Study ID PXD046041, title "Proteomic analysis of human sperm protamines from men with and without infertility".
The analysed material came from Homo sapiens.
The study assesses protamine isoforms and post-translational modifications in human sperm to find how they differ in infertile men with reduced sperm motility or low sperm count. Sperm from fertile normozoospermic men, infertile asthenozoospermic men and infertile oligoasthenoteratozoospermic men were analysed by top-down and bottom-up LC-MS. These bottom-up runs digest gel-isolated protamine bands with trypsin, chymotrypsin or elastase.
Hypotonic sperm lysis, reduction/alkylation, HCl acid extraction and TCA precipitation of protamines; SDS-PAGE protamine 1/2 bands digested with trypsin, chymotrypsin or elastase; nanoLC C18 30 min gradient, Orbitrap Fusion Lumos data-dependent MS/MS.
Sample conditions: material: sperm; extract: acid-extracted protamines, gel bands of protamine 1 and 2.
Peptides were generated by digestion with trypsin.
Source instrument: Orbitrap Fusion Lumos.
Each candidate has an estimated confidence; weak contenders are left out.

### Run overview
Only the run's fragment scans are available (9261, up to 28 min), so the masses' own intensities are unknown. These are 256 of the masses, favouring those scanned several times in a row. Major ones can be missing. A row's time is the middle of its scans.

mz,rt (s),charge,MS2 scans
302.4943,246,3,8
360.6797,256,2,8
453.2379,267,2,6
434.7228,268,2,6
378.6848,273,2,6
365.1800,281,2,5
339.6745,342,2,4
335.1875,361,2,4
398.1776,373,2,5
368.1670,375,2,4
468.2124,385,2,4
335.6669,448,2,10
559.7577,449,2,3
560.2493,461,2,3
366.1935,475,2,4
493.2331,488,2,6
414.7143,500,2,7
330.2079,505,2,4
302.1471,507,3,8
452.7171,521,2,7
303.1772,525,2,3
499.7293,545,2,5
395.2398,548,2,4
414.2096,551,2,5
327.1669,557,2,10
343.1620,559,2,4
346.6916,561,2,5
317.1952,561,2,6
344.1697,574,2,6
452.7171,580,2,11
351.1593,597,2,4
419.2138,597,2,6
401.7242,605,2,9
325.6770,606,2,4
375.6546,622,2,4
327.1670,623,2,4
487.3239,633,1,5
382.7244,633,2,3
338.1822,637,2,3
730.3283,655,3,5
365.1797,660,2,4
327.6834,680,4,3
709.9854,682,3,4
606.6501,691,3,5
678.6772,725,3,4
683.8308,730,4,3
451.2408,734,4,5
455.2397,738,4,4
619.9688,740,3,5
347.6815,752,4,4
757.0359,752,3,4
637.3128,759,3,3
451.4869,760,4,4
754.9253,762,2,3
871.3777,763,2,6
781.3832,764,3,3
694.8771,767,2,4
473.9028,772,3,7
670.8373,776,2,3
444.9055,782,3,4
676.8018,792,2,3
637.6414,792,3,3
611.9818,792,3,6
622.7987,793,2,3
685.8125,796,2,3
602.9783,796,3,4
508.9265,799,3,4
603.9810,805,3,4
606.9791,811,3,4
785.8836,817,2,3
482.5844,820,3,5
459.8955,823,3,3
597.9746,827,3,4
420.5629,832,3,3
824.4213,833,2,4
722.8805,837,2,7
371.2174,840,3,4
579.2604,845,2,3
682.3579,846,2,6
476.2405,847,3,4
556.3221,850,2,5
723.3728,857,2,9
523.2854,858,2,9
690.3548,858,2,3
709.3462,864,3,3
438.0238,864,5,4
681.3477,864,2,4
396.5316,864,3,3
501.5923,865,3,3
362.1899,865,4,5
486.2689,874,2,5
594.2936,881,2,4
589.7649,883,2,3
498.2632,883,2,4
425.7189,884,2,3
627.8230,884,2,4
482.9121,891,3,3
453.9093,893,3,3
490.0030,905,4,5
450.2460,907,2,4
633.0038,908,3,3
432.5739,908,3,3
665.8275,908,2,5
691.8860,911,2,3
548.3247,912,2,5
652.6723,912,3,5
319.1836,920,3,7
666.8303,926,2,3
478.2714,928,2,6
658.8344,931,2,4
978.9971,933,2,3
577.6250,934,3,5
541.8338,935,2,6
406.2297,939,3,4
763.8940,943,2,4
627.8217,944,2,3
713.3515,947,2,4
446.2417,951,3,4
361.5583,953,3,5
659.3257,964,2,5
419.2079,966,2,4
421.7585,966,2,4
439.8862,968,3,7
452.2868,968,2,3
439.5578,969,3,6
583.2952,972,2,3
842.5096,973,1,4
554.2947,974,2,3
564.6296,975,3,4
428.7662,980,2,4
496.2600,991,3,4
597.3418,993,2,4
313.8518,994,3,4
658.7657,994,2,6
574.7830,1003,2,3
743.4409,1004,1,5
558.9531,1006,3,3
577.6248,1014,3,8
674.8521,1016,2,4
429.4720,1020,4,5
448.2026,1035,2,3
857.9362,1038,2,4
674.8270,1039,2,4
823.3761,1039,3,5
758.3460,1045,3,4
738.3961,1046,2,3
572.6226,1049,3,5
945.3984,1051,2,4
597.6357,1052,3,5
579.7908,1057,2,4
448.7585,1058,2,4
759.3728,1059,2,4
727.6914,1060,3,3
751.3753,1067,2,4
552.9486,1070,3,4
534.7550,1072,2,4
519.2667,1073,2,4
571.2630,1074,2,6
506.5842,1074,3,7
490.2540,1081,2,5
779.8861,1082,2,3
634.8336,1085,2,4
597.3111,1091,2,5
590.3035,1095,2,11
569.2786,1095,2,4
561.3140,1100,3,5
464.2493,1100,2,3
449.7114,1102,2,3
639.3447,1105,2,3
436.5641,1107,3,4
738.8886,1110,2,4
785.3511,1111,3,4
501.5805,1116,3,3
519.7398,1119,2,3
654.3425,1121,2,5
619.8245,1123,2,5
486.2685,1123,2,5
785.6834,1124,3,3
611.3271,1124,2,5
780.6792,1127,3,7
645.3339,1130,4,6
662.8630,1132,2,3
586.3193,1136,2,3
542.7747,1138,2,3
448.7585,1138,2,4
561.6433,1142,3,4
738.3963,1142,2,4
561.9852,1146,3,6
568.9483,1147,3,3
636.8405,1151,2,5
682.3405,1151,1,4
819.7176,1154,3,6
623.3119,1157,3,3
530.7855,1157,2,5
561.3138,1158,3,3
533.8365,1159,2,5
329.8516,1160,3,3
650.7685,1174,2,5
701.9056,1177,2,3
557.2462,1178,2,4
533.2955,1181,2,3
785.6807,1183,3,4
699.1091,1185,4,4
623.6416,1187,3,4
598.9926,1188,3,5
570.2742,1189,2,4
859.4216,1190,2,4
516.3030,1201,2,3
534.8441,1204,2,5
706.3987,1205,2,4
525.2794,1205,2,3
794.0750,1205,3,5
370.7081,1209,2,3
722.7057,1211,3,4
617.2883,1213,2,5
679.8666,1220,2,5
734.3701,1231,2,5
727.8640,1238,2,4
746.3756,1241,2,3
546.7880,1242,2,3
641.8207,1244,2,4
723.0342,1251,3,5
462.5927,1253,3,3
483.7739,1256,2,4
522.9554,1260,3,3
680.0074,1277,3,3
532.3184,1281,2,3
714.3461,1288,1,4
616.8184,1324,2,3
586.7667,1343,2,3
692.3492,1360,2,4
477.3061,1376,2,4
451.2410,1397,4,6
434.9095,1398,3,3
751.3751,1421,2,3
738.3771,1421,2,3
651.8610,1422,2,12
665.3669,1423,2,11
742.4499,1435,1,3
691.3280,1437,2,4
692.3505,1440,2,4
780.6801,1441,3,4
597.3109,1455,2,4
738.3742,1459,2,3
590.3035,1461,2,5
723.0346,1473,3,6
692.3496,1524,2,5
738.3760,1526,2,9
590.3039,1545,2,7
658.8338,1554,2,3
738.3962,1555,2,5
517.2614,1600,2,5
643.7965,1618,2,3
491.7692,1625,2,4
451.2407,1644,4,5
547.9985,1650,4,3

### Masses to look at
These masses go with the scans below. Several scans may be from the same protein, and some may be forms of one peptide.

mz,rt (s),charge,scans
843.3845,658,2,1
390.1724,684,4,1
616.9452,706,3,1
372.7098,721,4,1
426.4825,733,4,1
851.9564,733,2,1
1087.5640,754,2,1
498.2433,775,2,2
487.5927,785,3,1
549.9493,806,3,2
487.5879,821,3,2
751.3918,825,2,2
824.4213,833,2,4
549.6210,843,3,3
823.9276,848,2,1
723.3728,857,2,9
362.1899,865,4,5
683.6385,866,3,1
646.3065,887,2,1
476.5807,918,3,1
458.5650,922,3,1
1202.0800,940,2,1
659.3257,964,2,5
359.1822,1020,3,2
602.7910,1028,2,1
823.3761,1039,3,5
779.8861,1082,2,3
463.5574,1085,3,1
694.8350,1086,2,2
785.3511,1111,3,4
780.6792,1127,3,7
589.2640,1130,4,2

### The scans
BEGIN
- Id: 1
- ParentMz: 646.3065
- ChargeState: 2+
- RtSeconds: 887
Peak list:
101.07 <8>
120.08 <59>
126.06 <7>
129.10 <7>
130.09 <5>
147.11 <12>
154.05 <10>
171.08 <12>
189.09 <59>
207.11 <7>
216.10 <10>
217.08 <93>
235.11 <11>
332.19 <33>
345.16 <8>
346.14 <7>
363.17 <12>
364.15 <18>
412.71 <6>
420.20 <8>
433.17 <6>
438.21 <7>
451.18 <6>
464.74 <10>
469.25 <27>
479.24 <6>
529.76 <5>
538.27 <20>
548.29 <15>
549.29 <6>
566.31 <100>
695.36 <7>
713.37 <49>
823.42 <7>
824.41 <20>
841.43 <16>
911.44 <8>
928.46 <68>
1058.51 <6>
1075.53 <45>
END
Explained peaks: immonium Q at 101.07, immonium F at 120.08, y1-H2O at 129.10, y1-NH3 at 130.09, y1 at 147.11, a2 at 189.09, int. SQ at 216.10, b2 at 217.08, y3 at 332.19, int. FSQ-H2O at 345.16, b3-H2O at 346.14, int. FSQ at 363.17, b3 at 364.15, y7-NH3^2+ at 412.71, int. PHGQ at 420.20, b4-H2O at 433.17, b4 at 451.18, y8^2+ at 464.74, y4 at 469.25, y9-NH3^2+ at 529.76, y9^2+ at 538.27, y5 at 566.31, y6 at 713.37, y7-NH3 at 824.41, y7 at 841.43, y8-NH3 at 911.44, y8 at 928.46, y9-NH3 at 1058.51, y9 at 1075.53
Suggested sequence: SEFSQFPHGQK (confident)
Protein: Semenogelin-1 (SEMG1, P04279)

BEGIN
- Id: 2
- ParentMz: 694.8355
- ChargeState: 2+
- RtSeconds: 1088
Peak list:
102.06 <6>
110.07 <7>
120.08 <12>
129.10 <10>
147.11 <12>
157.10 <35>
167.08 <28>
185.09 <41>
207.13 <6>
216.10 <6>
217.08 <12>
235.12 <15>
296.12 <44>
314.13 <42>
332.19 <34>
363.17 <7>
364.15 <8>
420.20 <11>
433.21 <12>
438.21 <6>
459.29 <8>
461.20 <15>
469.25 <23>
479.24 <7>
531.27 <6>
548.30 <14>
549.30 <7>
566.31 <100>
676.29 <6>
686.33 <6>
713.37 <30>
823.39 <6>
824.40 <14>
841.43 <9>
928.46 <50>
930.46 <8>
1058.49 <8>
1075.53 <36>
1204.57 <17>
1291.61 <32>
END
Against scan 1, the neutral mass is about 97.06 Da heavier. Shared peaks include scan 1's y1, y3, y4, y5, y6, y7, y8 and y9. Moved by the same mass: that scan's b2 to 314.13 (b3 here), b3 to 461.20 (b4 here).
Explained peaks: immonium E at 102.06, immonium H at 110.07, immonium F at 120.08, y1-H2O at 129.10, y1 at 147.11, a2 at 157.10, b2-H2O at 167.08, b2 at 185.09, int. PH-CO at 207.13, int. SQ at 216.10, int. SE at 217.08, int. PH at 235.12, b3-H2O at 296.12, b3 at 314.13, y3 at 332.19, int. FSQ at 363.17, int. PHGQ at 420.20, a4 at 433.21, b4 at 461.20, y4 at 469.25, y5 at 566.31, b6 at 676.29, y6 at 713.37, y7-NH3 at 824.40, y7 at 841.43, y8 at 928.46, y9 at 1075.53, y10 at 1204.57, y11 at 1291.61
Suggested sequence: PSEFSQFPHGQK (confident)
Protein: Semenogelin-1 (SEMG1, P04279)

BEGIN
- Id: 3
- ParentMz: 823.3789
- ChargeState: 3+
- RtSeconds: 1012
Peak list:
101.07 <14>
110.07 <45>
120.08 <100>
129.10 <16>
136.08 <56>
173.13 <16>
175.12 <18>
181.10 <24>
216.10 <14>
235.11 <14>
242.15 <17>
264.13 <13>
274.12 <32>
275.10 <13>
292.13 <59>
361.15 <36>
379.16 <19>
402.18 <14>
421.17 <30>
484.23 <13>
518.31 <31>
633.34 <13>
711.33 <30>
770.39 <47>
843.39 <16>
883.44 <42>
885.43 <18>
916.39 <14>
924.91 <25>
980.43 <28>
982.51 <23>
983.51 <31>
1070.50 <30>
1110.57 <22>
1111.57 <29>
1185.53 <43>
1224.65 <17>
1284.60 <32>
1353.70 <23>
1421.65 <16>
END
Explained peaks: immonium Q at 101.07, immonium H at 110.07, immonium F at 120.08, y1-H2O at 129.10, immonium Y at 136.08, int. QS at 216.10, int. SF at 235.11, int. IQ at 242.15, a3 at 264.13, b3-H2O at 274.12, b3 at 292.13, b4-H2O at 361.15, b4 at 379.16, int. TYH at 402.18, y4 at 518.31, y5 at 633.34, y12^2+ at 711.33, y6 at 770.39, y14^2+ at 843.39, y15^2+ at 924.91, y16-NH3^2+ at 980.43, y9 at 1070.50, y10 at 1185.53, y11 at 1284.60, y12 at 1421.65
Suggested sequence: GSFSIQYTYHVDANDHDQSRK (confident)
Protein: Semenogelin-1 (SEMG1, P04279)

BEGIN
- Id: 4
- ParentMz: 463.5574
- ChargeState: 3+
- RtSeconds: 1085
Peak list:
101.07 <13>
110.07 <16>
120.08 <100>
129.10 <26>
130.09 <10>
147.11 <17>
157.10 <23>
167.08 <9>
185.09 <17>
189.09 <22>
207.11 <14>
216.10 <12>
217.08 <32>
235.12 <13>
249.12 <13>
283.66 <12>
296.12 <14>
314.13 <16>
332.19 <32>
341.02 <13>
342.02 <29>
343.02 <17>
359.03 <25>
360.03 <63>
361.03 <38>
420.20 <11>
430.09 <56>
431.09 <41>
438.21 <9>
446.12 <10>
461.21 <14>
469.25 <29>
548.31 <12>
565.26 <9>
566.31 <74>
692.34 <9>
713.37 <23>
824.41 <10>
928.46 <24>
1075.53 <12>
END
The same neutral mass as scan 2, in a different charge state and at about the same time. The peaks in common include that scan's b4, y1, y3, y4, y5, y6, y8 and y9.
Explained peaks: immonium Q at 101.07, immonium H at 110.07, immonium F at 120.08, y1-H2O at 129.10, y1-NH3 at 130.09, y1 at 147.11, a2 at 157.10, b2-H2O at 167.08, b2 at 185.09, int. SE-CO at 189.09, int. SQ at 216.10, int. SE at 217.08, int. PH at 235.12, y5^2+ at 283.66, b3-H2O at 296.12, b3 at 314.13, y3 at 332.19, int. PHGQ at 420.20, b4 at 461.21, y4 at 469.25, y5 at 566.31, y6 at 713.37, y7-NH3 at 824.41, y8 at 928.46, y9 at 1075.53
Suggested sequence: PSEFSQFPHGQK (confident)
Protein: Semenogelin-1 (SEMG1, P04279)

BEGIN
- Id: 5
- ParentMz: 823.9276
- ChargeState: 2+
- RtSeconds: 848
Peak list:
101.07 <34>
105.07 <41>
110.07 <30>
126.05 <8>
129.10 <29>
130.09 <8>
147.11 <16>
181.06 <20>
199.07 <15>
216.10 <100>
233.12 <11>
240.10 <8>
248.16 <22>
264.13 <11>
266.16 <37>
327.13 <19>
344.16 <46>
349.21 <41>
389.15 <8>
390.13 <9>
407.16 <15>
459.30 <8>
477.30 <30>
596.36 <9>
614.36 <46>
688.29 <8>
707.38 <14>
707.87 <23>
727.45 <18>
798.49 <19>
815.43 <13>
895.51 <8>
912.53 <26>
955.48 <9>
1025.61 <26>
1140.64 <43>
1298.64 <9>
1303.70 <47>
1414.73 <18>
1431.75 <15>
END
Explained peaks: immonium Q at 101.07, immonium H at 110.07, y1-H2O at 129.10, y1-NH3 at 130.09, y1 at 147.11, b2-NH3 at 199.07, b2 at 216.10, y2 at 248.16, int. HK at 266.16, b3-NH3 at 327.13, b3 at 344.16, y3 at 349.21, int. QYD at 407.16, y4-H2O at 459.30, y4 at 477.30, y5-H2O at 596.36, y5 at 614.36, y12-H2O^2+ at 707.38, y12-NH3^2+ at 707.87, y6 at 727.45, y8 at 912.53, y9 at 1025.61, y10 at 1140.64, b11 at 1298.64, y11 at 1303.70, y12-NH3 at 1414.73, y12 at 1431.75
Suggested sequence: SQQYDLNALHKTTK (confident)
Protein: Semenogelin-1 (SEMG1, P04279)

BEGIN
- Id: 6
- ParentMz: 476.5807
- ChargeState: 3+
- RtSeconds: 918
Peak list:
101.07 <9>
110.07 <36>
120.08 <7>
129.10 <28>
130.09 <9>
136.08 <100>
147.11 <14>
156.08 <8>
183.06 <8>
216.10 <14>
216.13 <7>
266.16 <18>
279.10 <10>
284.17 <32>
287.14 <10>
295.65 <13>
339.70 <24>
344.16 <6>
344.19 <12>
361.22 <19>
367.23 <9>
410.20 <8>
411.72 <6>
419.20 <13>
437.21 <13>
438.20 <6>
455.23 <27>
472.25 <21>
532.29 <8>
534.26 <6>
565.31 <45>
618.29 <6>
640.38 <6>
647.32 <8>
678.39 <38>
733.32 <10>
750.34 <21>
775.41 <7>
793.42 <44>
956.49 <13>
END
Explained peaks: immonium Q at 101.07, immonium H at 110.07, y1-H2O at 129.10, y1-NH3 at 130.09, immonium Y at 136.08, y1 at 147.11, int. SQ at 216.10, b2 at 216.13, y2-H2O at 266.16, int. YD at 279.10, y2 at 284.17, y6^2+ at 339.70, int. SQQ at 344.16, b3 at 344.19, int. N[Ammonia-loss]ALH at 419.20, b4-NH3 at 455.23, b4 at 472.25, y9-NH3^2+ at 534.26, y5 at 565.31, b5-NH3 at 618.29, y6 at 678.39, b6-NH3 at 733.32, b6 at 750.34, y7-H2O at 775.41, y7 at 793.42, y8 at 956.49
Suggested sequence: KSQQYDLN[Ammonia-loss]ALHK (leaning)
Protein: Semenogelin-1 (SEMG1, P04279) (or a close relative), if the peptide is right

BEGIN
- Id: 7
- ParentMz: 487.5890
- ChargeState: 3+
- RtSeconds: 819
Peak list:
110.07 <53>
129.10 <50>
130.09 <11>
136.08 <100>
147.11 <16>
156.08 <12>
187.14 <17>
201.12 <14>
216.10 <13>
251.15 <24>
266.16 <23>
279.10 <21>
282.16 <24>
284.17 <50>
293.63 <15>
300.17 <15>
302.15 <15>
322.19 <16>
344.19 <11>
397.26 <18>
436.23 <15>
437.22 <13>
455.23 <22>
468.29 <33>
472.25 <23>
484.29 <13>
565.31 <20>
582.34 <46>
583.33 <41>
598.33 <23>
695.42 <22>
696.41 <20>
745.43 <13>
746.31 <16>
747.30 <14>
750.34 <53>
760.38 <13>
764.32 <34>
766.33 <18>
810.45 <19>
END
Explained peaks: no ion series assigned
Suggested sequence: unassigned

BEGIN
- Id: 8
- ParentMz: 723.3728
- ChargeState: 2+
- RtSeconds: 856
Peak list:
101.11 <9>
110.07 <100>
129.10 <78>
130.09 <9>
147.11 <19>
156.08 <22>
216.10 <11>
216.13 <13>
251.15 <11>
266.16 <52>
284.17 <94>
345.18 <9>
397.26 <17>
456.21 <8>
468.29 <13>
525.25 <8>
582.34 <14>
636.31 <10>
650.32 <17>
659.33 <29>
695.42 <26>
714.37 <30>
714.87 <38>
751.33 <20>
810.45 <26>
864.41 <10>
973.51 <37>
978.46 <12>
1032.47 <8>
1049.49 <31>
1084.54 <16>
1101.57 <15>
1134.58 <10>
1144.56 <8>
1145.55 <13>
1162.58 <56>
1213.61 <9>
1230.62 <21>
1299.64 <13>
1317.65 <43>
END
Explained peaks: a1 at 101.11, immonium H at 110.07, y1-H2O at 129.10, y1-NH3 at 130.09, y1 at 147.11, b2 at 216.13, int. LH at 251.15, y2-H2O at 266.16, y2 at 284.17, b3 at 345.18, y3 at 397.26, b4-NH3 at 456.21, y4 at 468.29, b9^2+ at 525.25, y5 at 582.34, b11^2+ at 650.32, y11^2+ at 659.33, y6 at 695.42, precursor-H2O^2+ at 714.37, precursor-NH3^2+ at 714.87, b6 at 751.33, y7 at 810.45, b7 at 864.41, y8 at 973.51, b8 at 978.46, b9-NH3 at 1032.47, b9 at 1049.49, y9-NH3 at 1084.54, y9 at 1101.57, a10 at 1134.58, b10-H2O at 1144.56, b10-NH3 at 1145.55, b10 at 1162.58, y10 at 1230.62, b11 at 1299.64, y11 at 1317.65
Suggested sequence: KSQ[Deamidated]QYDLNALHK (confident)
Protein: Semenogelin-1 (SEMG1, P04279) (or a close relative)

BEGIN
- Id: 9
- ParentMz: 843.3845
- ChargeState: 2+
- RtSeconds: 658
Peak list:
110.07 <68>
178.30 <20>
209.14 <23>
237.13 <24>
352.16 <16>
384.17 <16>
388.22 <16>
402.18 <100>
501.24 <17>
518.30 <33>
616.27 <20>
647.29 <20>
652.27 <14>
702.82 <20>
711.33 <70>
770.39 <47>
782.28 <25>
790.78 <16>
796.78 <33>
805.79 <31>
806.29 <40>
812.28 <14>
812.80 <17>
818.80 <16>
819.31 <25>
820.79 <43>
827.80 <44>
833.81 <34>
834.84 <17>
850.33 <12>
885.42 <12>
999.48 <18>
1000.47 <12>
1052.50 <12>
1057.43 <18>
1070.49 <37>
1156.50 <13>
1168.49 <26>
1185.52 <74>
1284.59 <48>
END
Compared with scan 3, the neutral mass is about 782.36 Da lighter. Shared peaks include scan 3's y4, y6, y9, y10, y11 and y12^2+.
Explained peaks: immonium H at 110.07, int. HVD at 352.16, b3-H2O at 384.17, b3 at 402.18, b4 at 501.24, y4 at 518.30, b5 at 616.27, y12-NH3^2+ at 702.82, y12^2+ at 711.33, y6 at 770.39, y7 at 885.42, y8 at 999.48, y9-H2O at 1052.50, y9 at 1070.49, b10 at 1168.49, y10 at 1185.52, y11 at 1284.59
Suggested sequence: TYHVDANDHDQSRK (confident)
Protein: Semenogelin-1 (SEMG1, P04279)

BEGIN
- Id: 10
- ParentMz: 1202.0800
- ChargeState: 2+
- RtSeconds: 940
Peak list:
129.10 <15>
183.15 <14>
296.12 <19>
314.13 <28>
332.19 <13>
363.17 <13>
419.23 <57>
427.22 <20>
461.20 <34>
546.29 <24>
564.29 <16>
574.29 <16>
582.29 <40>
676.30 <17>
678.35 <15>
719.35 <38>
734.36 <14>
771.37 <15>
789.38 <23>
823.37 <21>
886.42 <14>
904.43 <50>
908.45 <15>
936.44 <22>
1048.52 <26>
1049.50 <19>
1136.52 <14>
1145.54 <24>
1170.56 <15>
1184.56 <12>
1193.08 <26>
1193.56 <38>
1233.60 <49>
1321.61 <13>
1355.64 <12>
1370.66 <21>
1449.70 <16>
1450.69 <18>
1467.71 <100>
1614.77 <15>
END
Explained peaks: no ion series assigned
Suggested sequence: none found

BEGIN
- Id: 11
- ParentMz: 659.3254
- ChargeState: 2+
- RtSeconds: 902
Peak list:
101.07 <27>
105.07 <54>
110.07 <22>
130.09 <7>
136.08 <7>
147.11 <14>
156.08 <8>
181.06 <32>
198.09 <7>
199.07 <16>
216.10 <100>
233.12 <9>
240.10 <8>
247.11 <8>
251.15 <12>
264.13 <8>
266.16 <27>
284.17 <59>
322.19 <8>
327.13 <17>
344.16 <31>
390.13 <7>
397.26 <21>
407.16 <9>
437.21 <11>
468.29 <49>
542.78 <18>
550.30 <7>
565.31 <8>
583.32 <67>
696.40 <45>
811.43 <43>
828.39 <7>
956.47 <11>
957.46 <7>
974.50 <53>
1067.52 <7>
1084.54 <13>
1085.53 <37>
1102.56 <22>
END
Relative to scan 8, the neutral mass is about 128.09 Da lighter. Recurring here: scan 8's y1, y2, y3 and y4.
Explained peaks: immonium Q at 101.07, immonium H at 110.07, y1-NH3 at 130.09, immonium Y at 136.08, y1 at 147.11, b2-H2O at 198.09, b2-NH3 at 199.07, b2 at 216.10, int. LH at 251.15, y2-H2O at 266.16, y2 at 284.17, int. ALH at 322.19, b3-NH3 at 327.13, b3 at 344.16, y3 at 397.26, int. QYD at 407.16, int. N[Deamidated]ALH at 437.21, y4 at 468.29, y9-H2O^2+ at 542.78, y5 at 583.32, y6 at 696.40, y7 at 811.43, y8 at 974.50, y9-H2O at 1084.54, y9-NH3 at 1085.53, y9 at 1102.56
Suggested sequence: SQQYDLN[Deamidated]ALHK (confident)
Protein: Semenogelin-1 (SEMG1, P04279) (or a close relative)

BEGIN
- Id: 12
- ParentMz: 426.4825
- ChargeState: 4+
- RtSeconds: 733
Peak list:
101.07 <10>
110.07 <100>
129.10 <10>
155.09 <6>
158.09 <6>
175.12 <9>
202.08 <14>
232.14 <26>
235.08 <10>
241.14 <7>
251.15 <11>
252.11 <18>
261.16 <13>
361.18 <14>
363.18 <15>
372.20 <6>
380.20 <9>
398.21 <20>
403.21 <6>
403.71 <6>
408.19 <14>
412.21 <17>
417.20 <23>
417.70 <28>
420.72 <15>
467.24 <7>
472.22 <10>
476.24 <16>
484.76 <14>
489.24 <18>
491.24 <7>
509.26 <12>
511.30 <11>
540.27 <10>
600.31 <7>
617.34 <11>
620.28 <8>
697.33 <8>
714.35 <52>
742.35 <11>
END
Explained peaks: immonium Q at 101.07, immonium H at 110.07, y1-H2O at 129.10, int. GGS at 202.08, y2 at 261.16, b3 at 372.20, y3 at 398.21, b8-H2O^2+ at 403.21, b8^2+ at 412.21, b9-H2O^2+ at 467.24, b9^2+ at 476.24, b4 at 509.26, y4 at 511.30, b10^2+ at 540.27
Suggested sequence: SQRHLGGSQQLLHNK (confident)
Protein: Semenogelin-1 (SEMG1, P04279)

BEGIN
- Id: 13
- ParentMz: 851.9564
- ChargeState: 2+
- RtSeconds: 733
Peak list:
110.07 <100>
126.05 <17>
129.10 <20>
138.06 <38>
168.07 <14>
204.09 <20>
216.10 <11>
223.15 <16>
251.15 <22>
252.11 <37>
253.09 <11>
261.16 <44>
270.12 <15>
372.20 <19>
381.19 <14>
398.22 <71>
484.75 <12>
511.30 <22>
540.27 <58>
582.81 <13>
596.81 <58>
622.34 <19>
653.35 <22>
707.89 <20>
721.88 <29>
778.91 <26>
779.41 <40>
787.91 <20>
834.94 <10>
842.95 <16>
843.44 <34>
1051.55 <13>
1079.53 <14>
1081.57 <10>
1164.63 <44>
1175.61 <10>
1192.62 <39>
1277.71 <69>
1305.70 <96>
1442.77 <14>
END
Same neutral mass as scan 12, at another charge and at about the same time. Shared peaks include that scan's b3, b10^2+, y2, y3 and y4.
Explained peaks: immonium H at 110.07, y1-H2O at 129.10, b2 at 216.10, int. HL-CO at 223.15, int. HL at 251.15, int. HN at 252.11, y2 at 261.16, b3 at 372.20, y3-NH3 at 381.19, y3 at 398.22, y4 at 511.30, b10^2+ at 540.27, b11^2+ at 596.81, b5 at 622.34, b12^2+ at 653.35, b13^2+ at 721.88, b14^2+ at 778.91, b14^2+ iso1 at 779.41, precursor-H2O^2+ at 842.95, precursor-NH3^2+ at 843.44, b10 at 1079.53, y10 at 1081.57, a11 at 1164.63, b11 at 1192.62, a12 at 1277.71, b12 at 1305.70, b13 at 1442.77
Suggested sequence: SQRHLGGSQQLLHNK (confident)
Protein: Semenogelin-1 (SEMG1, P04279)

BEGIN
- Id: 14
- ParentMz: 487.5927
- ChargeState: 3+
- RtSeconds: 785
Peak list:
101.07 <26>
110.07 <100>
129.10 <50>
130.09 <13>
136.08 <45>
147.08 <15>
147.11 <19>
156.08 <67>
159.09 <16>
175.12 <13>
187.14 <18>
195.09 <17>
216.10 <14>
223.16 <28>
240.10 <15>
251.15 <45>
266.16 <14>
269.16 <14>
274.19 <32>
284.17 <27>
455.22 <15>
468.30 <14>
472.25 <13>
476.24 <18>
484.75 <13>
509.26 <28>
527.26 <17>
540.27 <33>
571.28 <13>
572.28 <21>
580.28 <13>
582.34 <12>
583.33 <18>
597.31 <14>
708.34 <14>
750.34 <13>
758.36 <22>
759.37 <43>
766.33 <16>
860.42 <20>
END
Compared with scan 13, the neutral mass is about 242.14 Da lighter. The peaks in common include scan 13's b2 and b10^2+. Moved by the same mass: that scan's y3 to 156.08 (y1 here), y4 to 269.16 (y2 here).
Explained peaks: immonium Q at 101.07, immonium H at 110.07, y1 at 156.08, b2 at 216.10, y2-H2O at 251.15, y2 at 269.16, b9^2+ at 476.24, b4 at 509.26, b10^2+ at 540.27
Suggested sequence: SQRHLGGSQQLLH (fairly confident)
Protein: Semenogelin-1 (SEMG1, P04279)

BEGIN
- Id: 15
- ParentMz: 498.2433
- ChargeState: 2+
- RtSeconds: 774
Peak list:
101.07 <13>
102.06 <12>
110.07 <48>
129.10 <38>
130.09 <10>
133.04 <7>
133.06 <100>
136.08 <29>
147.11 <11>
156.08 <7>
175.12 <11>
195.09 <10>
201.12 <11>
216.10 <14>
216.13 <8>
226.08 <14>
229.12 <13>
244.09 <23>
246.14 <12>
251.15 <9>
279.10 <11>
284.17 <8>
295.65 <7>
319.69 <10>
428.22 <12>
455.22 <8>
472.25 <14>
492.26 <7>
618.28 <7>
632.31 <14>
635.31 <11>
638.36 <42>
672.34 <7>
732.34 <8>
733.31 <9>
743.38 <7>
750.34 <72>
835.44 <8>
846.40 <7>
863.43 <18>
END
Explained peaks: immonium Q at 101.07, y1 at 133.06, immonium Y at 136.08, int. SQ at 216.10, b2 at 216.13, y2-NH3 at 229.12, y2 at 246.14, int. YD at 279.10, b4-NH3 at 455.22, b4 at 472.25, b5 at 635.31, b6-H2O at 732.34, b6-NH3 at 733.31, b6 at 750.34, b7-NH3 at 846.40, b7 at 863.43
Suggested sequence: KSQQYDLN (confident)
Protein: Semenogelin-1 (SEMG1, P04279) (or a close relative)

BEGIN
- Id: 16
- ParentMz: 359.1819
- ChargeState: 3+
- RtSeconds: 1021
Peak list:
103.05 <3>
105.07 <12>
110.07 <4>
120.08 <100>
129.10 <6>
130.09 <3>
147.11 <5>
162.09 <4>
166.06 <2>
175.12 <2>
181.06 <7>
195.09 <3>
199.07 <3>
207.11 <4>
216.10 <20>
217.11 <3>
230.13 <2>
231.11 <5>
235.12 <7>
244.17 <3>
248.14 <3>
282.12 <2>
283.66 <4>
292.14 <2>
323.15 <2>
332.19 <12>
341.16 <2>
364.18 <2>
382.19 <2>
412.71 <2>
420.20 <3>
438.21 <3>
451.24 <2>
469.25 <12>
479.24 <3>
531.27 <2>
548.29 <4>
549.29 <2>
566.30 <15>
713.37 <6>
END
Relative to scan 1, this peptide measures about 216.07 Da lighter. Shared peaks include that scan's y1, y3, y4, y5 and y6.
Explained peaks: immonium H at 110.07, immonium F at 120.08, y1-H2O at 129.10, y1-NH3 at 130.09, y1 at 147.11, int. HG at 195.09, a2 at 207.11, int. SQ at 216.10, int. PH at 235.12, y5^2+ at 283.66, int. PHG at 292.14, int. HGQ at 323.15, y3 at 332.19, int. FPH at 382.19, y7-NH3^2+ at 412.71, int. PHGQ at 420.20, y4-H2O at 451.24, y4 at 469.25, y5 at 566.30, y6 at 713.37
Suggested sequence: FSQFPHGQK (confident)
Protein: Semenogelin-1 (SEMG1, P04279)

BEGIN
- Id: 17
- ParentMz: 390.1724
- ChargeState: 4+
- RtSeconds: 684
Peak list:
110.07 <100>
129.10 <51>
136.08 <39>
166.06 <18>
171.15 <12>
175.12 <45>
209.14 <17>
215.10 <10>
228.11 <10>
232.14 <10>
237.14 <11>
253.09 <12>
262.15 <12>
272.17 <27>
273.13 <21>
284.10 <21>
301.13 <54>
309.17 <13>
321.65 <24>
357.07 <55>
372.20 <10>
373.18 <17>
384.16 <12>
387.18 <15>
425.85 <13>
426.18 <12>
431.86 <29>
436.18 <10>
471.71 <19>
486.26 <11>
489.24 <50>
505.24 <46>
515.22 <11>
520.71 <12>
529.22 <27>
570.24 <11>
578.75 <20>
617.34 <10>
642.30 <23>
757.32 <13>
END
Explained peaks: immonium H at 110.07, immonium Y at 136.08, y1 at 175.12, int. HV-CO at 209.14, int. VD at 215.10, int. HV at 237.14, int. DH at 253.09, y2 at 262.15, int. YH-CO at 273.13, int. YH at 301.13, y5^2+ at 321.65, y3-H2O at 372.20, y3-NH3 at 373.18, b3-H2O at 384.16, y11^3+ at 431.86, y7^2+ at 436.18, y8^2+ at 471.71, y4 at 505.24, int. YHVD at 515.22, y9-NH3^2+ at 520.71, y9^2+ at 529.22, y10-NH3^2+ at 570.24, y10^2+ at 578.75, y5 at 642.30, y6 at 757.32
Suggested sequence: TYHVDANDHDQSR (confident)
Protein: Semenogelin-1 (SEMG1, P04279)

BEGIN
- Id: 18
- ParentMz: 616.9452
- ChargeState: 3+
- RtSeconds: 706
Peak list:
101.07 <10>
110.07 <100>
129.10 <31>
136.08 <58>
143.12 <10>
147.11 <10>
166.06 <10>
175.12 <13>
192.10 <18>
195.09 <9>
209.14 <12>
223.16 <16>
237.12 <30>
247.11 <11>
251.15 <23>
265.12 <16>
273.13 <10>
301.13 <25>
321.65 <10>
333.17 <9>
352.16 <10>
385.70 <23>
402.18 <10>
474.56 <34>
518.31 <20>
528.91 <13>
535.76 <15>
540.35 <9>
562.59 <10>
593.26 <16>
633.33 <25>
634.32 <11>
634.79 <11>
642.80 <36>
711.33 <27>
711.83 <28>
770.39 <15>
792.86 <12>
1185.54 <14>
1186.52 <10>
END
Compared with scan 9, this peptide measures about 163.06 Da heavier. Recurring here: that scan's y4, y6, y10 and y12^2+.
Explained peaks: immonium Q at 101.07, immonium H at 110.07, y1-H2O at 129.10, immonium Y at 136.08, y1 at 147.11, a2 at 237.12, b2-H2O at 247.11, b2 at 265.12, int. YH-CO at 273.13, int. YH at 301.13, int. HVD at 352.16, y6^2+ at 385.70, int. TYH at 402.18, y12^3+ at 474.56, y4 at 518.31, y13^3+ at 528.91, y9^2+ at 535.76, y14^3+ at 562.59, y10^2+ at 593.26, y5 at 633.33, y11^2+ at 642.80, y12^2+ at 711.33, y12^2+ iso1 at 711.83, y6 at 770.39, y13^2+ at 792.86, y10 at 1185.54
Suggested sequence: YTYHVDANDHDQSRK (confident)
Protein: Semenogelin-1 (SEMG1, P04279)

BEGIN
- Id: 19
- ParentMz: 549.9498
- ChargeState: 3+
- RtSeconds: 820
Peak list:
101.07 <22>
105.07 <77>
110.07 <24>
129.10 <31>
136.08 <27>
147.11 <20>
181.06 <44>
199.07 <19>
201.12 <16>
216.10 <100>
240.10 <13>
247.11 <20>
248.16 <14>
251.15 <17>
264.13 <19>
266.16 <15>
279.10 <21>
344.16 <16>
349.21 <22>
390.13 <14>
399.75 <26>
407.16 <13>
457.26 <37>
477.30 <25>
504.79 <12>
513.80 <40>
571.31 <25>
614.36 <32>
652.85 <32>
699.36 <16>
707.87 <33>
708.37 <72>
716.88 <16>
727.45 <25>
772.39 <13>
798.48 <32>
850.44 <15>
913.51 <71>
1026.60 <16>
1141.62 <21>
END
Relative to scan 5, the neutral mass is about 0.99 Da heavier. Shared peaks include scan 5's b2, b3, y1, y2, y3, y4, y5 and y6. Moved by the same mass: scan 5's y8 to 913.51, y9 to 1026.60, y10 to 1141.62.
Explained peaks: immonium Q at 101.07, immonium H at 110.07, y1-H2O at 129.10, immonium Y at 136.08, y1 at 147.11, b2-NH3 at 199.07, b2 at 216.10, y2 at 248.16, int. LH at 251.15, int. HK at 266.16, int. YD at 279.10, b3 at 344.16, y3 at 349.21, y7^2+ at 399.75, int. QYD at 407.16, y8^2+ at 457.26, y4 at 477.30, y9-H2O^2+ at 504.79, y9^2+ at 513.80, y10^2+ at 571.31, y5 at 614.36, y11^2+ at 652.85, y12-H2O^2+ at 707.87, y12-NH3^2+ at 708.37, y12^2+ at 716.88, y6 at 727.45, y13-NH3^2+ at 772.39, y7 at 798.48, y8 at 913.51, y9 at 1026.60, y10 at 1141.62
Suggested sequence: SQQYDLN[Deamidated]ALHKTTK (confident)
Protein: Semenogelin-1 (SEMG1, P04279)

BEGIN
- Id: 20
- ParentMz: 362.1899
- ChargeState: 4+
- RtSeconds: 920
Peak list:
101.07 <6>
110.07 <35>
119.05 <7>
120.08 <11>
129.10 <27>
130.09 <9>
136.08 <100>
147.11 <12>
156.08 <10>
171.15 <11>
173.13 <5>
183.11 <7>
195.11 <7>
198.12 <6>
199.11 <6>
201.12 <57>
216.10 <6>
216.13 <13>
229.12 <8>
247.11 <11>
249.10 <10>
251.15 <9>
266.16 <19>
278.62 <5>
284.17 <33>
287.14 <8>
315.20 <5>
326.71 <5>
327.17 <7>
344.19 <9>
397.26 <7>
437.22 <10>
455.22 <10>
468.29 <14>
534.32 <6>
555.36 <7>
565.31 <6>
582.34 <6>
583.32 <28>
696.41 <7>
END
Same neutral mass as scan 8, at another charge. A modification may sit on another residue here, which would move the fragments between the two sites. Recurring here: scan 8's b2, y1, y2, y3 and y4.
Explained peaks: immonium Q at 101.07, immonium H at 110.07, y1-H2O at 129.10, y1-NH3 at 130.09, immonium Y at 136.08, y1 at 147.11, y5^3+ at 195.11, b2-H2O at 198.12, b2-NH3 at 199.11, int. DL-CO at 201.12, int. SQ at 216.10, b2 at 216.13, int. DL at 229.12, int. LH at 251.15, y2-H2O at 266.16, y2 at 284.17, b3-NH3 at 327.17, b3 at 344.19, y3 at 397.26, int. N[Deamidated]ALH at 437.22, b4-NH3 at 455.22, y4 at 468.29, y5 at 583.32, y6 at 696.41
Suggested sequence: KSQQYDLN[Deamidated]ALHK (fairly confident)
Protein: Semenogelin-1 (SEMG1, P04279) (or a close relative)

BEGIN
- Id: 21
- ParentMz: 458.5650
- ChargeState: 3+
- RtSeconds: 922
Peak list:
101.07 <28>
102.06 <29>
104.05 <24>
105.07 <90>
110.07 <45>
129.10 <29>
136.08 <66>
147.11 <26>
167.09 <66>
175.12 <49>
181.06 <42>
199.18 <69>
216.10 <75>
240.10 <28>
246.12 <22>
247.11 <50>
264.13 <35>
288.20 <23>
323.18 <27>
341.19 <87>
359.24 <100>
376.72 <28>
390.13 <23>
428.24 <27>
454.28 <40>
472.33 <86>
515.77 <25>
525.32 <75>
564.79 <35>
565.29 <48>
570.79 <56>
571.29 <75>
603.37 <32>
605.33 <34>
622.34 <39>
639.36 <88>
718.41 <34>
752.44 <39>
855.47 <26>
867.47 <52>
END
Compared with scan 11, this peptide measures about 56.04 Da heavier. Recurring here: that scan's b2 and y1. Moved by the same mass: scan 11's y5 to 639.36, y6 to 752.44, y7 to 867.47.
Explained peaks: immonium Q at 101.07, immonium H at 110.07, y1-H2O at 129.10, immonium Y at 136.08, y1 at 147.11, b2 at 216.10, y2-H2O at 323.18, y2 at 341.19, y6^2+ at 376.72, y3 at 454.28, y8^2+ at 515.77, y4 at 525.32, y9-H2O^2+ at 570.79, y9-NH3^2+ at 571.29, y5 at 639.36, y6 at 752.44, y7 at 867.47
Suggested sequence: SQQYDLNALH[Carbamidomethyl]K (fairly confident)
Protein: Semenogelin-1 (SEMG1, P04279) (or a close relative)

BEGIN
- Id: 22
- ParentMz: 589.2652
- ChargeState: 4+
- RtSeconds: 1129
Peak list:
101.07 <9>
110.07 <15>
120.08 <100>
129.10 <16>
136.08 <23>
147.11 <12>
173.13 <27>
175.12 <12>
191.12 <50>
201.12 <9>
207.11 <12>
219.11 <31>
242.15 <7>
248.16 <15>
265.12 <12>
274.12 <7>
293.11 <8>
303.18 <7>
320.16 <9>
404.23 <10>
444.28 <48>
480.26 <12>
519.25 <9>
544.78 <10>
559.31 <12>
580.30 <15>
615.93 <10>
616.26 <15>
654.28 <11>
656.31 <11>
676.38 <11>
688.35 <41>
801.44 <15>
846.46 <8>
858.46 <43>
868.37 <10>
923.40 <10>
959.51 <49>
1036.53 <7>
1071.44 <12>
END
Explained peaks: no ion series assigned
Suggested sequence: none found

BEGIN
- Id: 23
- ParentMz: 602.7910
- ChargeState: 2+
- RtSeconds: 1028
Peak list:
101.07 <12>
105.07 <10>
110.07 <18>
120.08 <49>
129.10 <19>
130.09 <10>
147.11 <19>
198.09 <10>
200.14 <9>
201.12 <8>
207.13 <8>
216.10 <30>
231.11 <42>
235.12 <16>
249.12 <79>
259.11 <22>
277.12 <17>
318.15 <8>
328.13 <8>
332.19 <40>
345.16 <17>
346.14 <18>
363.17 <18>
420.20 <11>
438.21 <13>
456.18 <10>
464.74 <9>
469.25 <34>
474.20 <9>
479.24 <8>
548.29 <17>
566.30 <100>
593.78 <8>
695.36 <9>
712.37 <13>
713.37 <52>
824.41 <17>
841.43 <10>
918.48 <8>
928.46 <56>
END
Compared with scan 1, the neutral mass is about 87.03 Da lighter. Shared peaks include that scan's y1, y3, y4, y5, y6, y7, y8 and y8^2+. Moved by the same mass: that scan's b3 to 277.12 (b2 here).
Explained peaks: immonium Q at 101.07, immonium H at 110.07, immonium F at 120.08, y1-H2O at 129.10, y1-NH3 at 130.09, y1 at 147.11, int. SQ-H2O at 198.09, int. SQ at 216.10, int. PH at 235.12, a2 at 249.12, b2-H2O at 259.11, b2 at 277.12, y3 at 332.19, int. FSQ-H2O at 345.16, b3-H2O at 346.14, int. FSQ at 363.17, int. PHGQ at 420.20, y8^2+ at 464.74, y4 at 469.25, b4-H2O at 474.20, y5 at 566.30, precursor-H2O^2+ at 593.78, y6 at 713.37, y7-NH3 at 824.41, y7 at 841.43, y8 at 928.46
Suggested sequence: EFSQFPHGQK (confident)
Protein: Semenogelin-1 (SEMG1, P04279)

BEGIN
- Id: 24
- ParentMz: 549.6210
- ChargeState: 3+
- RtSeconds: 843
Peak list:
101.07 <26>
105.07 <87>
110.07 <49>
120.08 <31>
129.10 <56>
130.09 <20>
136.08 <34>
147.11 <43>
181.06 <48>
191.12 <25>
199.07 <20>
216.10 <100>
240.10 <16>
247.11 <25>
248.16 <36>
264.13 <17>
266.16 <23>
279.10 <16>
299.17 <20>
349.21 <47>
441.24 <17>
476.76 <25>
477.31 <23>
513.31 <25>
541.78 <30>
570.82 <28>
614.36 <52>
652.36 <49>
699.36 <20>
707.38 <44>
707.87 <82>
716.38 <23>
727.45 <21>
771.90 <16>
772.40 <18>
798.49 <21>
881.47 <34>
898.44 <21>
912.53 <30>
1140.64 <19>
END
The same neutral mass as scan 5, in a different charge state and at about the same time. The peaks in common include scan 5's b2, y1, y2, y3, y5, y6, y8 and y10.
Explained peaks: immonium Q at 101.07, immonium H at 110.07, y1-H2O at 129.10, y1-NH3 at 130.09, immonium Y at 136.08, y1 at 147.11, b2-NH3 at 199.07, b2 at 216.10, y2 at 248.16, int. HK at 266.16, int. YD at 279.10, y5-NH3^2+ at 299.17, y3 at 349.21, y9^2+ at 513.31, y10^2+ at 570.82, y5 at 614.36, y11^2+ at 652.36, y12-H2O^2+ at 707.38, y12-NH3^2+ at 707.87, y12^2+ at 716.38, y6 at 727.45, y13-NH3^2+ at 771.90, y13-NH3^2+ iso1 at 772.40, y7 at 798.49, y8 at 912.53, y10 at 1140.64
Suggested sequence: SQQYDLNALHKTTK (confident)
Protein: Semenogelin-1 (SEMG1, P04279)

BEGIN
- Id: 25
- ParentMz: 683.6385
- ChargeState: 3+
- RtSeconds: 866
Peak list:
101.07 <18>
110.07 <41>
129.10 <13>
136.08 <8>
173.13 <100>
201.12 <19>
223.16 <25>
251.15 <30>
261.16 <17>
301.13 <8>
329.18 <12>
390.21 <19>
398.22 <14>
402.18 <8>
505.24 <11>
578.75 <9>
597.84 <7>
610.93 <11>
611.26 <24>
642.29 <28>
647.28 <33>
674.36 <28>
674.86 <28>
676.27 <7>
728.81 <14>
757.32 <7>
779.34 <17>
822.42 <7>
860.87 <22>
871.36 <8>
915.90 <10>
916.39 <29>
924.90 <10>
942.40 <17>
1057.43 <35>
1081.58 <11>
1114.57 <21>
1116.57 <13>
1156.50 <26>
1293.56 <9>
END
Relative to scan 17, this peptide measures about 491.23 Da heavier. Recurring here: scan 17's y4, y5, y6 and y10^2+.
Explained peaks: immonium Q at 101.07, immonium H at 110.07, immonium Y at 136.08, a2 at 173.13, b2 at 201.12, int. YH at 301.13, b3 at 329.18, y3 at 390.21, int. TYH at 402.18, y4 at 505.24, y10^2+ at 578.75, y5 at 642.29, y11^2+ at 647.28, y12^2+ at 728.81, y6 at 757.32, y13^2+ at 779.34, y14^2+ at 860.87, y7 at 871.36, y15-H2O^2+ at 915.90, y15-NH3^2+ at 916.39, y15^2+ at 924.90, y8 at 942.40, y9 at 1057.43, y10 at 1156.50, y11 at 1293.56
Suggested sequence: SIQYTYHVDANDHDQSR (confident)
Protein: Semenogelin-1 (SEMG1, P04279)

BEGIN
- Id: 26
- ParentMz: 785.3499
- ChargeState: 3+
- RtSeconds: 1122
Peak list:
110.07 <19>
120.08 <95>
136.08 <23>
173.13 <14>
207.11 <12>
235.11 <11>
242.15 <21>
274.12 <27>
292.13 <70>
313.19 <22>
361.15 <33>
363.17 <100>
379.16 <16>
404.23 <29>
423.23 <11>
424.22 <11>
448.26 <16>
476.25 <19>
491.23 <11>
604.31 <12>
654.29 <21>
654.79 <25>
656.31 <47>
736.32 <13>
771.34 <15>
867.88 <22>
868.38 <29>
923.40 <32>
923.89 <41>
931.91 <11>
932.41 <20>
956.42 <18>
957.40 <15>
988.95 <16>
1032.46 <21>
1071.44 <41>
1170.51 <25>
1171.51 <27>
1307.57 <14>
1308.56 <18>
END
Compared with scan 3, the neutral mass is about 114.09 Da lighter. Shared peaks include scan 3's b3 and b4. Moved by the same mass: scan 3's y4 to 404.23 (y3 here), y6 to 656.31 (y5 here), y9 to 956.42 (y8 here), y10 to 1071.44 (y9 here), y11 to 1170.51 (y10 here).
Explained peaks: immonium H at 110.07, immonium F at 120.08, immonium Y at 136.08, int. SF-CO at 207.11, int. SF at 235.11, int. IQ at 242.15, b3-H2O at 274.12, b3 at 292.13, b4-H2O at 361.15, b4 at 379.16, y3 at 404.23, int. FSIQ at 476.25, y11^2+ at 654.29, y11^2+ iso1 at 654.79, y5 at 656.31, y6 at 771.34, y14^2+ at 867.88, y14^2+ iso1 at 868.38, y15-NH3^2+ at 923.40, y15-NH3^2+ iso1 at 923.89, y15^2+ at 931.91, y15^2+ iso1 at 932.41, y8 at 956.42, y9 at 1071.44, y10 at 1170.51, y10 iso1 at 1171.51, y11 at 1307.57
Suggested sequence: GSFSIQYTYHVDANDHDQSR[Methyl] (tentative); GSFSIQYTYHVDANDHD[Methyl]QSR (doubtful)
Too few site-determining ions to place the modification firmly.
Protein: Semenogelin-1 (SEMG1, P04279)

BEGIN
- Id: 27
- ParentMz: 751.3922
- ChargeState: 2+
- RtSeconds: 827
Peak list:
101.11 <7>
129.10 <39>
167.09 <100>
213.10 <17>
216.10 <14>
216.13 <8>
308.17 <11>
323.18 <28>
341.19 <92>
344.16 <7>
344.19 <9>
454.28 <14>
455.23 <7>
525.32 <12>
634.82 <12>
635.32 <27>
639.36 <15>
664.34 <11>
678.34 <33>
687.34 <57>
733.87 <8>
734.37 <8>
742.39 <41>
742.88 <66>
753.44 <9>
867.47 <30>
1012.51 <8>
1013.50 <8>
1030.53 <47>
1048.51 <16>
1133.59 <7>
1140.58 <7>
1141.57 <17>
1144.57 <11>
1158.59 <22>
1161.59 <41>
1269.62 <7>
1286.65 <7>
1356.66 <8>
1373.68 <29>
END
Against scan 8, this peptide measures about 56.04 Da heavier. Shared peaks include scan 8's b2. Moved by the same mass, divided by the ion's charge: that scan's b11^2+ to 678.34, y10 to 1286.65, y11 to 1373.68, y11^2+ to 687.34.
Explained peaks: a1 at 101.11, y1-H2O at 129.10, int. SQ at 216.10, b2 at 216.13, int. LH[Carbamidomethyl] at 308.17, y2-H2O at 323.18, y2 at 341.19, int. SQQ at 344.16, b3 at 344.19, y3 at 454.28, b4-NH3 at 455.23, y4 at 525.32, y10-H2O^2+ at 634.82, b5 at 635.32, y5 at 639.36, b11^2+ at 678.34, y11^2+ at 687.34, precursor-H2O^2+ at 742.39, precursor-NH3^2+ at 742.88, y7 at 867.47, y8-NH3 at 1013.50, y8 at 1030.53, b9 at 1048.51, a10 at 1133.59, y9-H2O at 1140.58, y9-NH3 at 1141.57, b10-NH3 at 1144.57, y9 at 1158.59, b10 at 1161.59, y10-NH3 at 1269.62, y10 at 1286.65, y11-NH3 at 1356.66, y11 at 1373.68
Suggested sequence: KSQQYDLNALH[Carbamidomethyl]K (leaning)
Protein: Semenogelin-1 (SEMG1, P04279) (or a close relative), if the peptide is right

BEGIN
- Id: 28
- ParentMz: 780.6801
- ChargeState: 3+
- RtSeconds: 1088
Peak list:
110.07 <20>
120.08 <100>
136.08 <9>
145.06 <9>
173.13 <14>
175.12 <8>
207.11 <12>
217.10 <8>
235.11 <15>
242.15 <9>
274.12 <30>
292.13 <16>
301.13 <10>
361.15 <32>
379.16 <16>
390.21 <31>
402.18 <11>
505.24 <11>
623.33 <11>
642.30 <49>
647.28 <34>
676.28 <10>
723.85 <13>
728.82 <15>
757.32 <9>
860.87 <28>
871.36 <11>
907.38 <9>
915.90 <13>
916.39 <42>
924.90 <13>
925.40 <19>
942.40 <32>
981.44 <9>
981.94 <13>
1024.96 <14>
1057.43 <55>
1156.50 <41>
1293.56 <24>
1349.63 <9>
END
Against scan 3, the neutral mass is about 128.10 Da lighter. The peaks in common include scan 3's b3 and b4. Shifted by that mass: that scan's y4 to 390.21 (y3 here), y5 to 505.24 (y4 here), y6 to 642.30 (y5 here), y9 to 942.40 (y8 here), y10 to 1057.43 (y9 here).
Explained peaks: immonium H at 110.07, immonium F at 120.08, immonium Y at 136.08, b2 at 145.06, y1 at 175.12, int. SF-CO at 207.11, int. SF-H2O at 217.10, int. SF at 235.11, int. IQ at 242.15, b3-H2O at 274.12, b3 at 292.13, int. YH at 301.13, b4-H2O at 361.15, b4 at 379.16, y3 at 390.21, int. TYH at 402.18, y4 at 505.24, y5 at 642.30, y11^2+ at 647.28, y12^2+ at 728.82, y6 at 757.32, y14^2+ at 860.87, y7 at 871.36, y15-H2O^2+ at 915.90, y15-NH3^2+ at 916.39, y15^2+ at 924.90, y15^2+ iso1 at 925.40, y8 at 942.40, y16^2+ at 981.44, y16^2+ iso1 at 981.94, y17^2+ at 1024.96, y9 at 1057.43, y10 at 1156.50, y11 at 1293.56
Suggested sequence: GSFSIQYTYHVDANDHDQSR (confident)
Protein: Semenogelin-1 (SEMG1, P04279)

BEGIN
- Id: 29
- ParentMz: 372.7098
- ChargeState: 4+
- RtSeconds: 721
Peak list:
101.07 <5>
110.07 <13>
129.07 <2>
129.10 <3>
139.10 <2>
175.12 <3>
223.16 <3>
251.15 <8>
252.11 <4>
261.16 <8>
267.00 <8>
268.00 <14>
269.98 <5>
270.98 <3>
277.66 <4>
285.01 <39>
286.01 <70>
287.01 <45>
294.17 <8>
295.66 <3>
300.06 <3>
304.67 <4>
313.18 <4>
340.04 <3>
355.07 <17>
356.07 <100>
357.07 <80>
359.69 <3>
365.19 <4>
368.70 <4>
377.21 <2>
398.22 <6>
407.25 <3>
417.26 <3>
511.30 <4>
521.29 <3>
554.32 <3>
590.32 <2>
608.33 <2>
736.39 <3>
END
Relative to scan 13, the neutral mass is about 215.09 Da lighter. Shared peaks include scan 13's y2, y3 and y4. Shifted by that mass: scan 13's b5 to 407.25 (b3 here).
Explained peaks: immonium Q at 101.07, immonium H at 110.07, y1-H2O at 129.10, y2 at 261.16, b2 at 294.17, b6-H2O^2+ at 295.66, b6^2+ at 304.67, b7-H2O^2+ at 359.69, b7^2+ at 368.70, y3 at 398.22, b3 at 407.25, y4 at 511.30, b5 at 521.29, b6-H2O at 590.32, b6 at 608.33, b7 at 736.39
Suggested sequence: RHLGGSQQLLHNK (fairly confident)
Protein: Semenogelin-1 (SEMG1, P04279)

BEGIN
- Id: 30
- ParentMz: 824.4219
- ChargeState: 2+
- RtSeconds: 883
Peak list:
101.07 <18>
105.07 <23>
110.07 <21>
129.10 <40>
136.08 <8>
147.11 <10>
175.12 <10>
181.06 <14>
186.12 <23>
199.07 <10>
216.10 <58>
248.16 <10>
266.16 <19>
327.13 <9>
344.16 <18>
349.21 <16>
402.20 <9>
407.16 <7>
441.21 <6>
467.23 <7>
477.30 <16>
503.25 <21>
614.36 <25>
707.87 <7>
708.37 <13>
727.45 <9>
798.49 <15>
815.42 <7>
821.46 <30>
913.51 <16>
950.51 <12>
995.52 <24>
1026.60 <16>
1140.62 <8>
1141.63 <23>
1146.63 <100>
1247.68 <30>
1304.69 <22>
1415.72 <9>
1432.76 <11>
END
Same neutral mass as scan 19, in a different charge state. Shared peaks include scan 19's y3, y4, y5, y6, y7, y8, y9 and y10.
Explained peaks: immonium Q at 101.07, immonium H at 110.07, y1-H2O at 129.10, immonium Y at 136.08, y1 at 147.11, b2-NH3 at 199.07, b2 at 216.10, y2 at 248.16, int. HK at 266.16, b3-NH3 at 327.13, b3 at 344.16, y3 at 349.21, int. QYD at 407.16, y4 at 477.30, y5 at 614.36, y12-H2O^2+ at 707.87, y12-NH3^2+ at 708.37, y6 at 727.45, y7 at 798.49, precursor-H2O^2+ at 815.42, y8 at 913.51, y9 at 1026.60, y10 at 1141.63, y11 at 1304.69, y12-NH3 at 1415.72, y12 at 1432.76
Suggested sequence: SQQYDLN[Deamidated]ALHKTTK (confident)
Protein: Semenogelin-1 (SEMG1, P04279)

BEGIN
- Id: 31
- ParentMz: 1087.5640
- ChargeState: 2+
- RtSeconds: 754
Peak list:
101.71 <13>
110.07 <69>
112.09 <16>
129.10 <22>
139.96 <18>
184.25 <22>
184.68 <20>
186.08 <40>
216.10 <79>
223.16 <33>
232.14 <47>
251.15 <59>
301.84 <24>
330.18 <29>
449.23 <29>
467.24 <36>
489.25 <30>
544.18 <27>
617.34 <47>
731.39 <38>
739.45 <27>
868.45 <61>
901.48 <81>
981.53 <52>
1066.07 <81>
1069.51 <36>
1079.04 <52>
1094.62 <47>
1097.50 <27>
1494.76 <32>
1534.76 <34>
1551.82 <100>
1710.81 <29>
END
Explained peaks: immonium H at 110.07, int. SQ at 216.10, int. HL-CO at 223.16, y2 at 232.14, int. HL at 251.15, y4 at 489.25, y5 at 617.34, y6 at 731.39, y7 at 868.45, y16^2+ at 901.48, y8 at 981.53, y9 at 1094.62, y14 at 1551.82
Suggested sequence: SQ[Deamidated]RHLGGSQQLLHNKQEGR (leaning); SQRHLGGSQQLLHNKQEGR selected as M+1 (doubtful)
Either deamidation, or the instrument picked a heavier isotope.
Protein: Semenogelin-1 (SEMG1, P04279)

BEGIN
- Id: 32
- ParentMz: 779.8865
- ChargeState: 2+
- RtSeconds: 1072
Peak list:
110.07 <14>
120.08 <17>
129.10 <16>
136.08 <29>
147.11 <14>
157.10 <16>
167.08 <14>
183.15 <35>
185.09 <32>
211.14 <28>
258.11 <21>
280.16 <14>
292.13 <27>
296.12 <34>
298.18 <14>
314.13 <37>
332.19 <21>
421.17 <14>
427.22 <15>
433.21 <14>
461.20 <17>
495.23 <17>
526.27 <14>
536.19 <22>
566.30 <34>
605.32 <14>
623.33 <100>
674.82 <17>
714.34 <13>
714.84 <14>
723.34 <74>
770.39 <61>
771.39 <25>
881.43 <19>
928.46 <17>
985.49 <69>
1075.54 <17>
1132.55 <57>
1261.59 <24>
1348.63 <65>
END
Explained peaks: immonium H at 110.07, immonium F at 120.08, y1-H2O at 129.10, y1 at 147.11, int. PS-CO at 157.10, int. PS-H2O at 167.08, a2 at 183.15, int. PS at 185.09, b2 at 211.14, b3-H2O at 280.16, int. PSE-H2O at 296.12, b3 at 298.18, int. PSE at 314.13, y3 at 332.19, b4 at 427.22, int. PSEF at 461.20, y4 at 526.27, y5 at 623.33, y11^2+ at 674.82, y12-H2O^2+ at 714.34, y12-H2O^2+ iso1 at 714.84, y12^2+ at 723.34, y6 at 770.39, y7-NH3 at 881.43, y8 at 985.49, y9 at 1132.55, y10 at 1261.59, y11 at 1348.63
Suggested sequence: LPSEFSQFPH[Carbamidomethyl]GQK (leaning)
Protein: Semenogelin-1 (SEMG1, P04279), if the peptide is right

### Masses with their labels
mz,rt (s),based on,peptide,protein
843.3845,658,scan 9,TYHVDANDHDQSRK,SEMG1
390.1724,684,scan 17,TYHVDANDHDQSR,SEMG1
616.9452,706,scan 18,YTYHVDANDHDQSRK,SEMG1
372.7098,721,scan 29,RHLGGSQQLLHNK,SEMG1
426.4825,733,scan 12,SQRHLGGSQQLLHNK,SEMG1
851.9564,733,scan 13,SQRHLGGSQQLLHNK,SEMG1
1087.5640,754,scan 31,SQ[Deamidated]RHLGGSQQLLHNKQEGR (uncertain),SEMG1
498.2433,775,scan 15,KSQQYDLN,SEMG1 (or a close relative)
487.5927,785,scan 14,SQRHLGGSQQLLH,SEMG1
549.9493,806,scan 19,SQQYDLN[Deamidated]ALHKTTK,SEMG1
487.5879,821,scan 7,no label,-
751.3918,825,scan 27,KSQQYDLNALH[Carbamidomethyl]K (uncertain),"SEMG1 (or a close relative), if the peptide is right"
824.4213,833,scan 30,SQQYDLN[Deamidated]ALHKTTK,SEMG1
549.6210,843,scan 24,SQQYDLNALHKTTK,SEMG1
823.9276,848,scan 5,SQQYDLNALHKTTK,SEMG1
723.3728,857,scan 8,KSQ[Deamidated]QYDLNALHK,SEMG1 (or a close relative)
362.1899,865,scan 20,KSQQYDLN[Deamidated]ALHK,SEMG1 (or a close relative)
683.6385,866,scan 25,SIQYTYHVDANDHDQSR,SEMG1
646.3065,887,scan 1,SEFSQFPHGQK,SEMG1
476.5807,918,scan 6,KSQQYDLN[Ammonia-loss]ALHK (uncertain),"SEMG1 (or a close relative), if the peptide is right"
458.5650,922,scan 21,SQQYDLNALH[Carbamidomethyl]K,SEMG1 (or a close relative)
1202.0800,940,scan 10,no label,-
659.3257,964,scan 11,SQQYDLN[Deamidated]ALHK,SEMG1 (or a close relative)
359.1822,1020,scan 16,FSQFPHGQK,SEMG1
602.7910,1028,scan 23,EFSQFPHGQK,SEMG1
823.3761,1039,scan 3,GSFSIQYTYHVDANDHDQSRK,SEMG1
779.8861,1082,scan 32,LPSEFSQFPH[Carbamidomethyl]GQK (uncertain),"SEMG1, if the peptide is right"
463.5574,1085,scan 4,PSEFSQFPHGQK,SEMG1
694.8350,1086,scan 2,PSEFSQFPHGQK,SEMG1
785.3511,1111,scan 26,GSFSIQYTYHVDANDHDQSR[Methyl] (site uncertain),SEMG1
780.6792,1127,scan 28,GSFSIQYTYHVDANDHDQSR,SEMG1
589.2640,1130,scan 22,no label,-

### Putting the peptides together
- Scans 1, 2, 3, 4, 5, 8, 9, 11, 12, 13, 14, 15, 16, 17, 18, 19, 20, 21, 23, 24, 25, 26, 28, 29, 30 and 31: 18 peptides of Semenogelin-1 (SEMG1, P04279). These scans cover residues 33-44 and 61-114 of its 462 residues. 3 of the peptides could also come from a close relative. Scans 6, 27 and 32 may belong here too.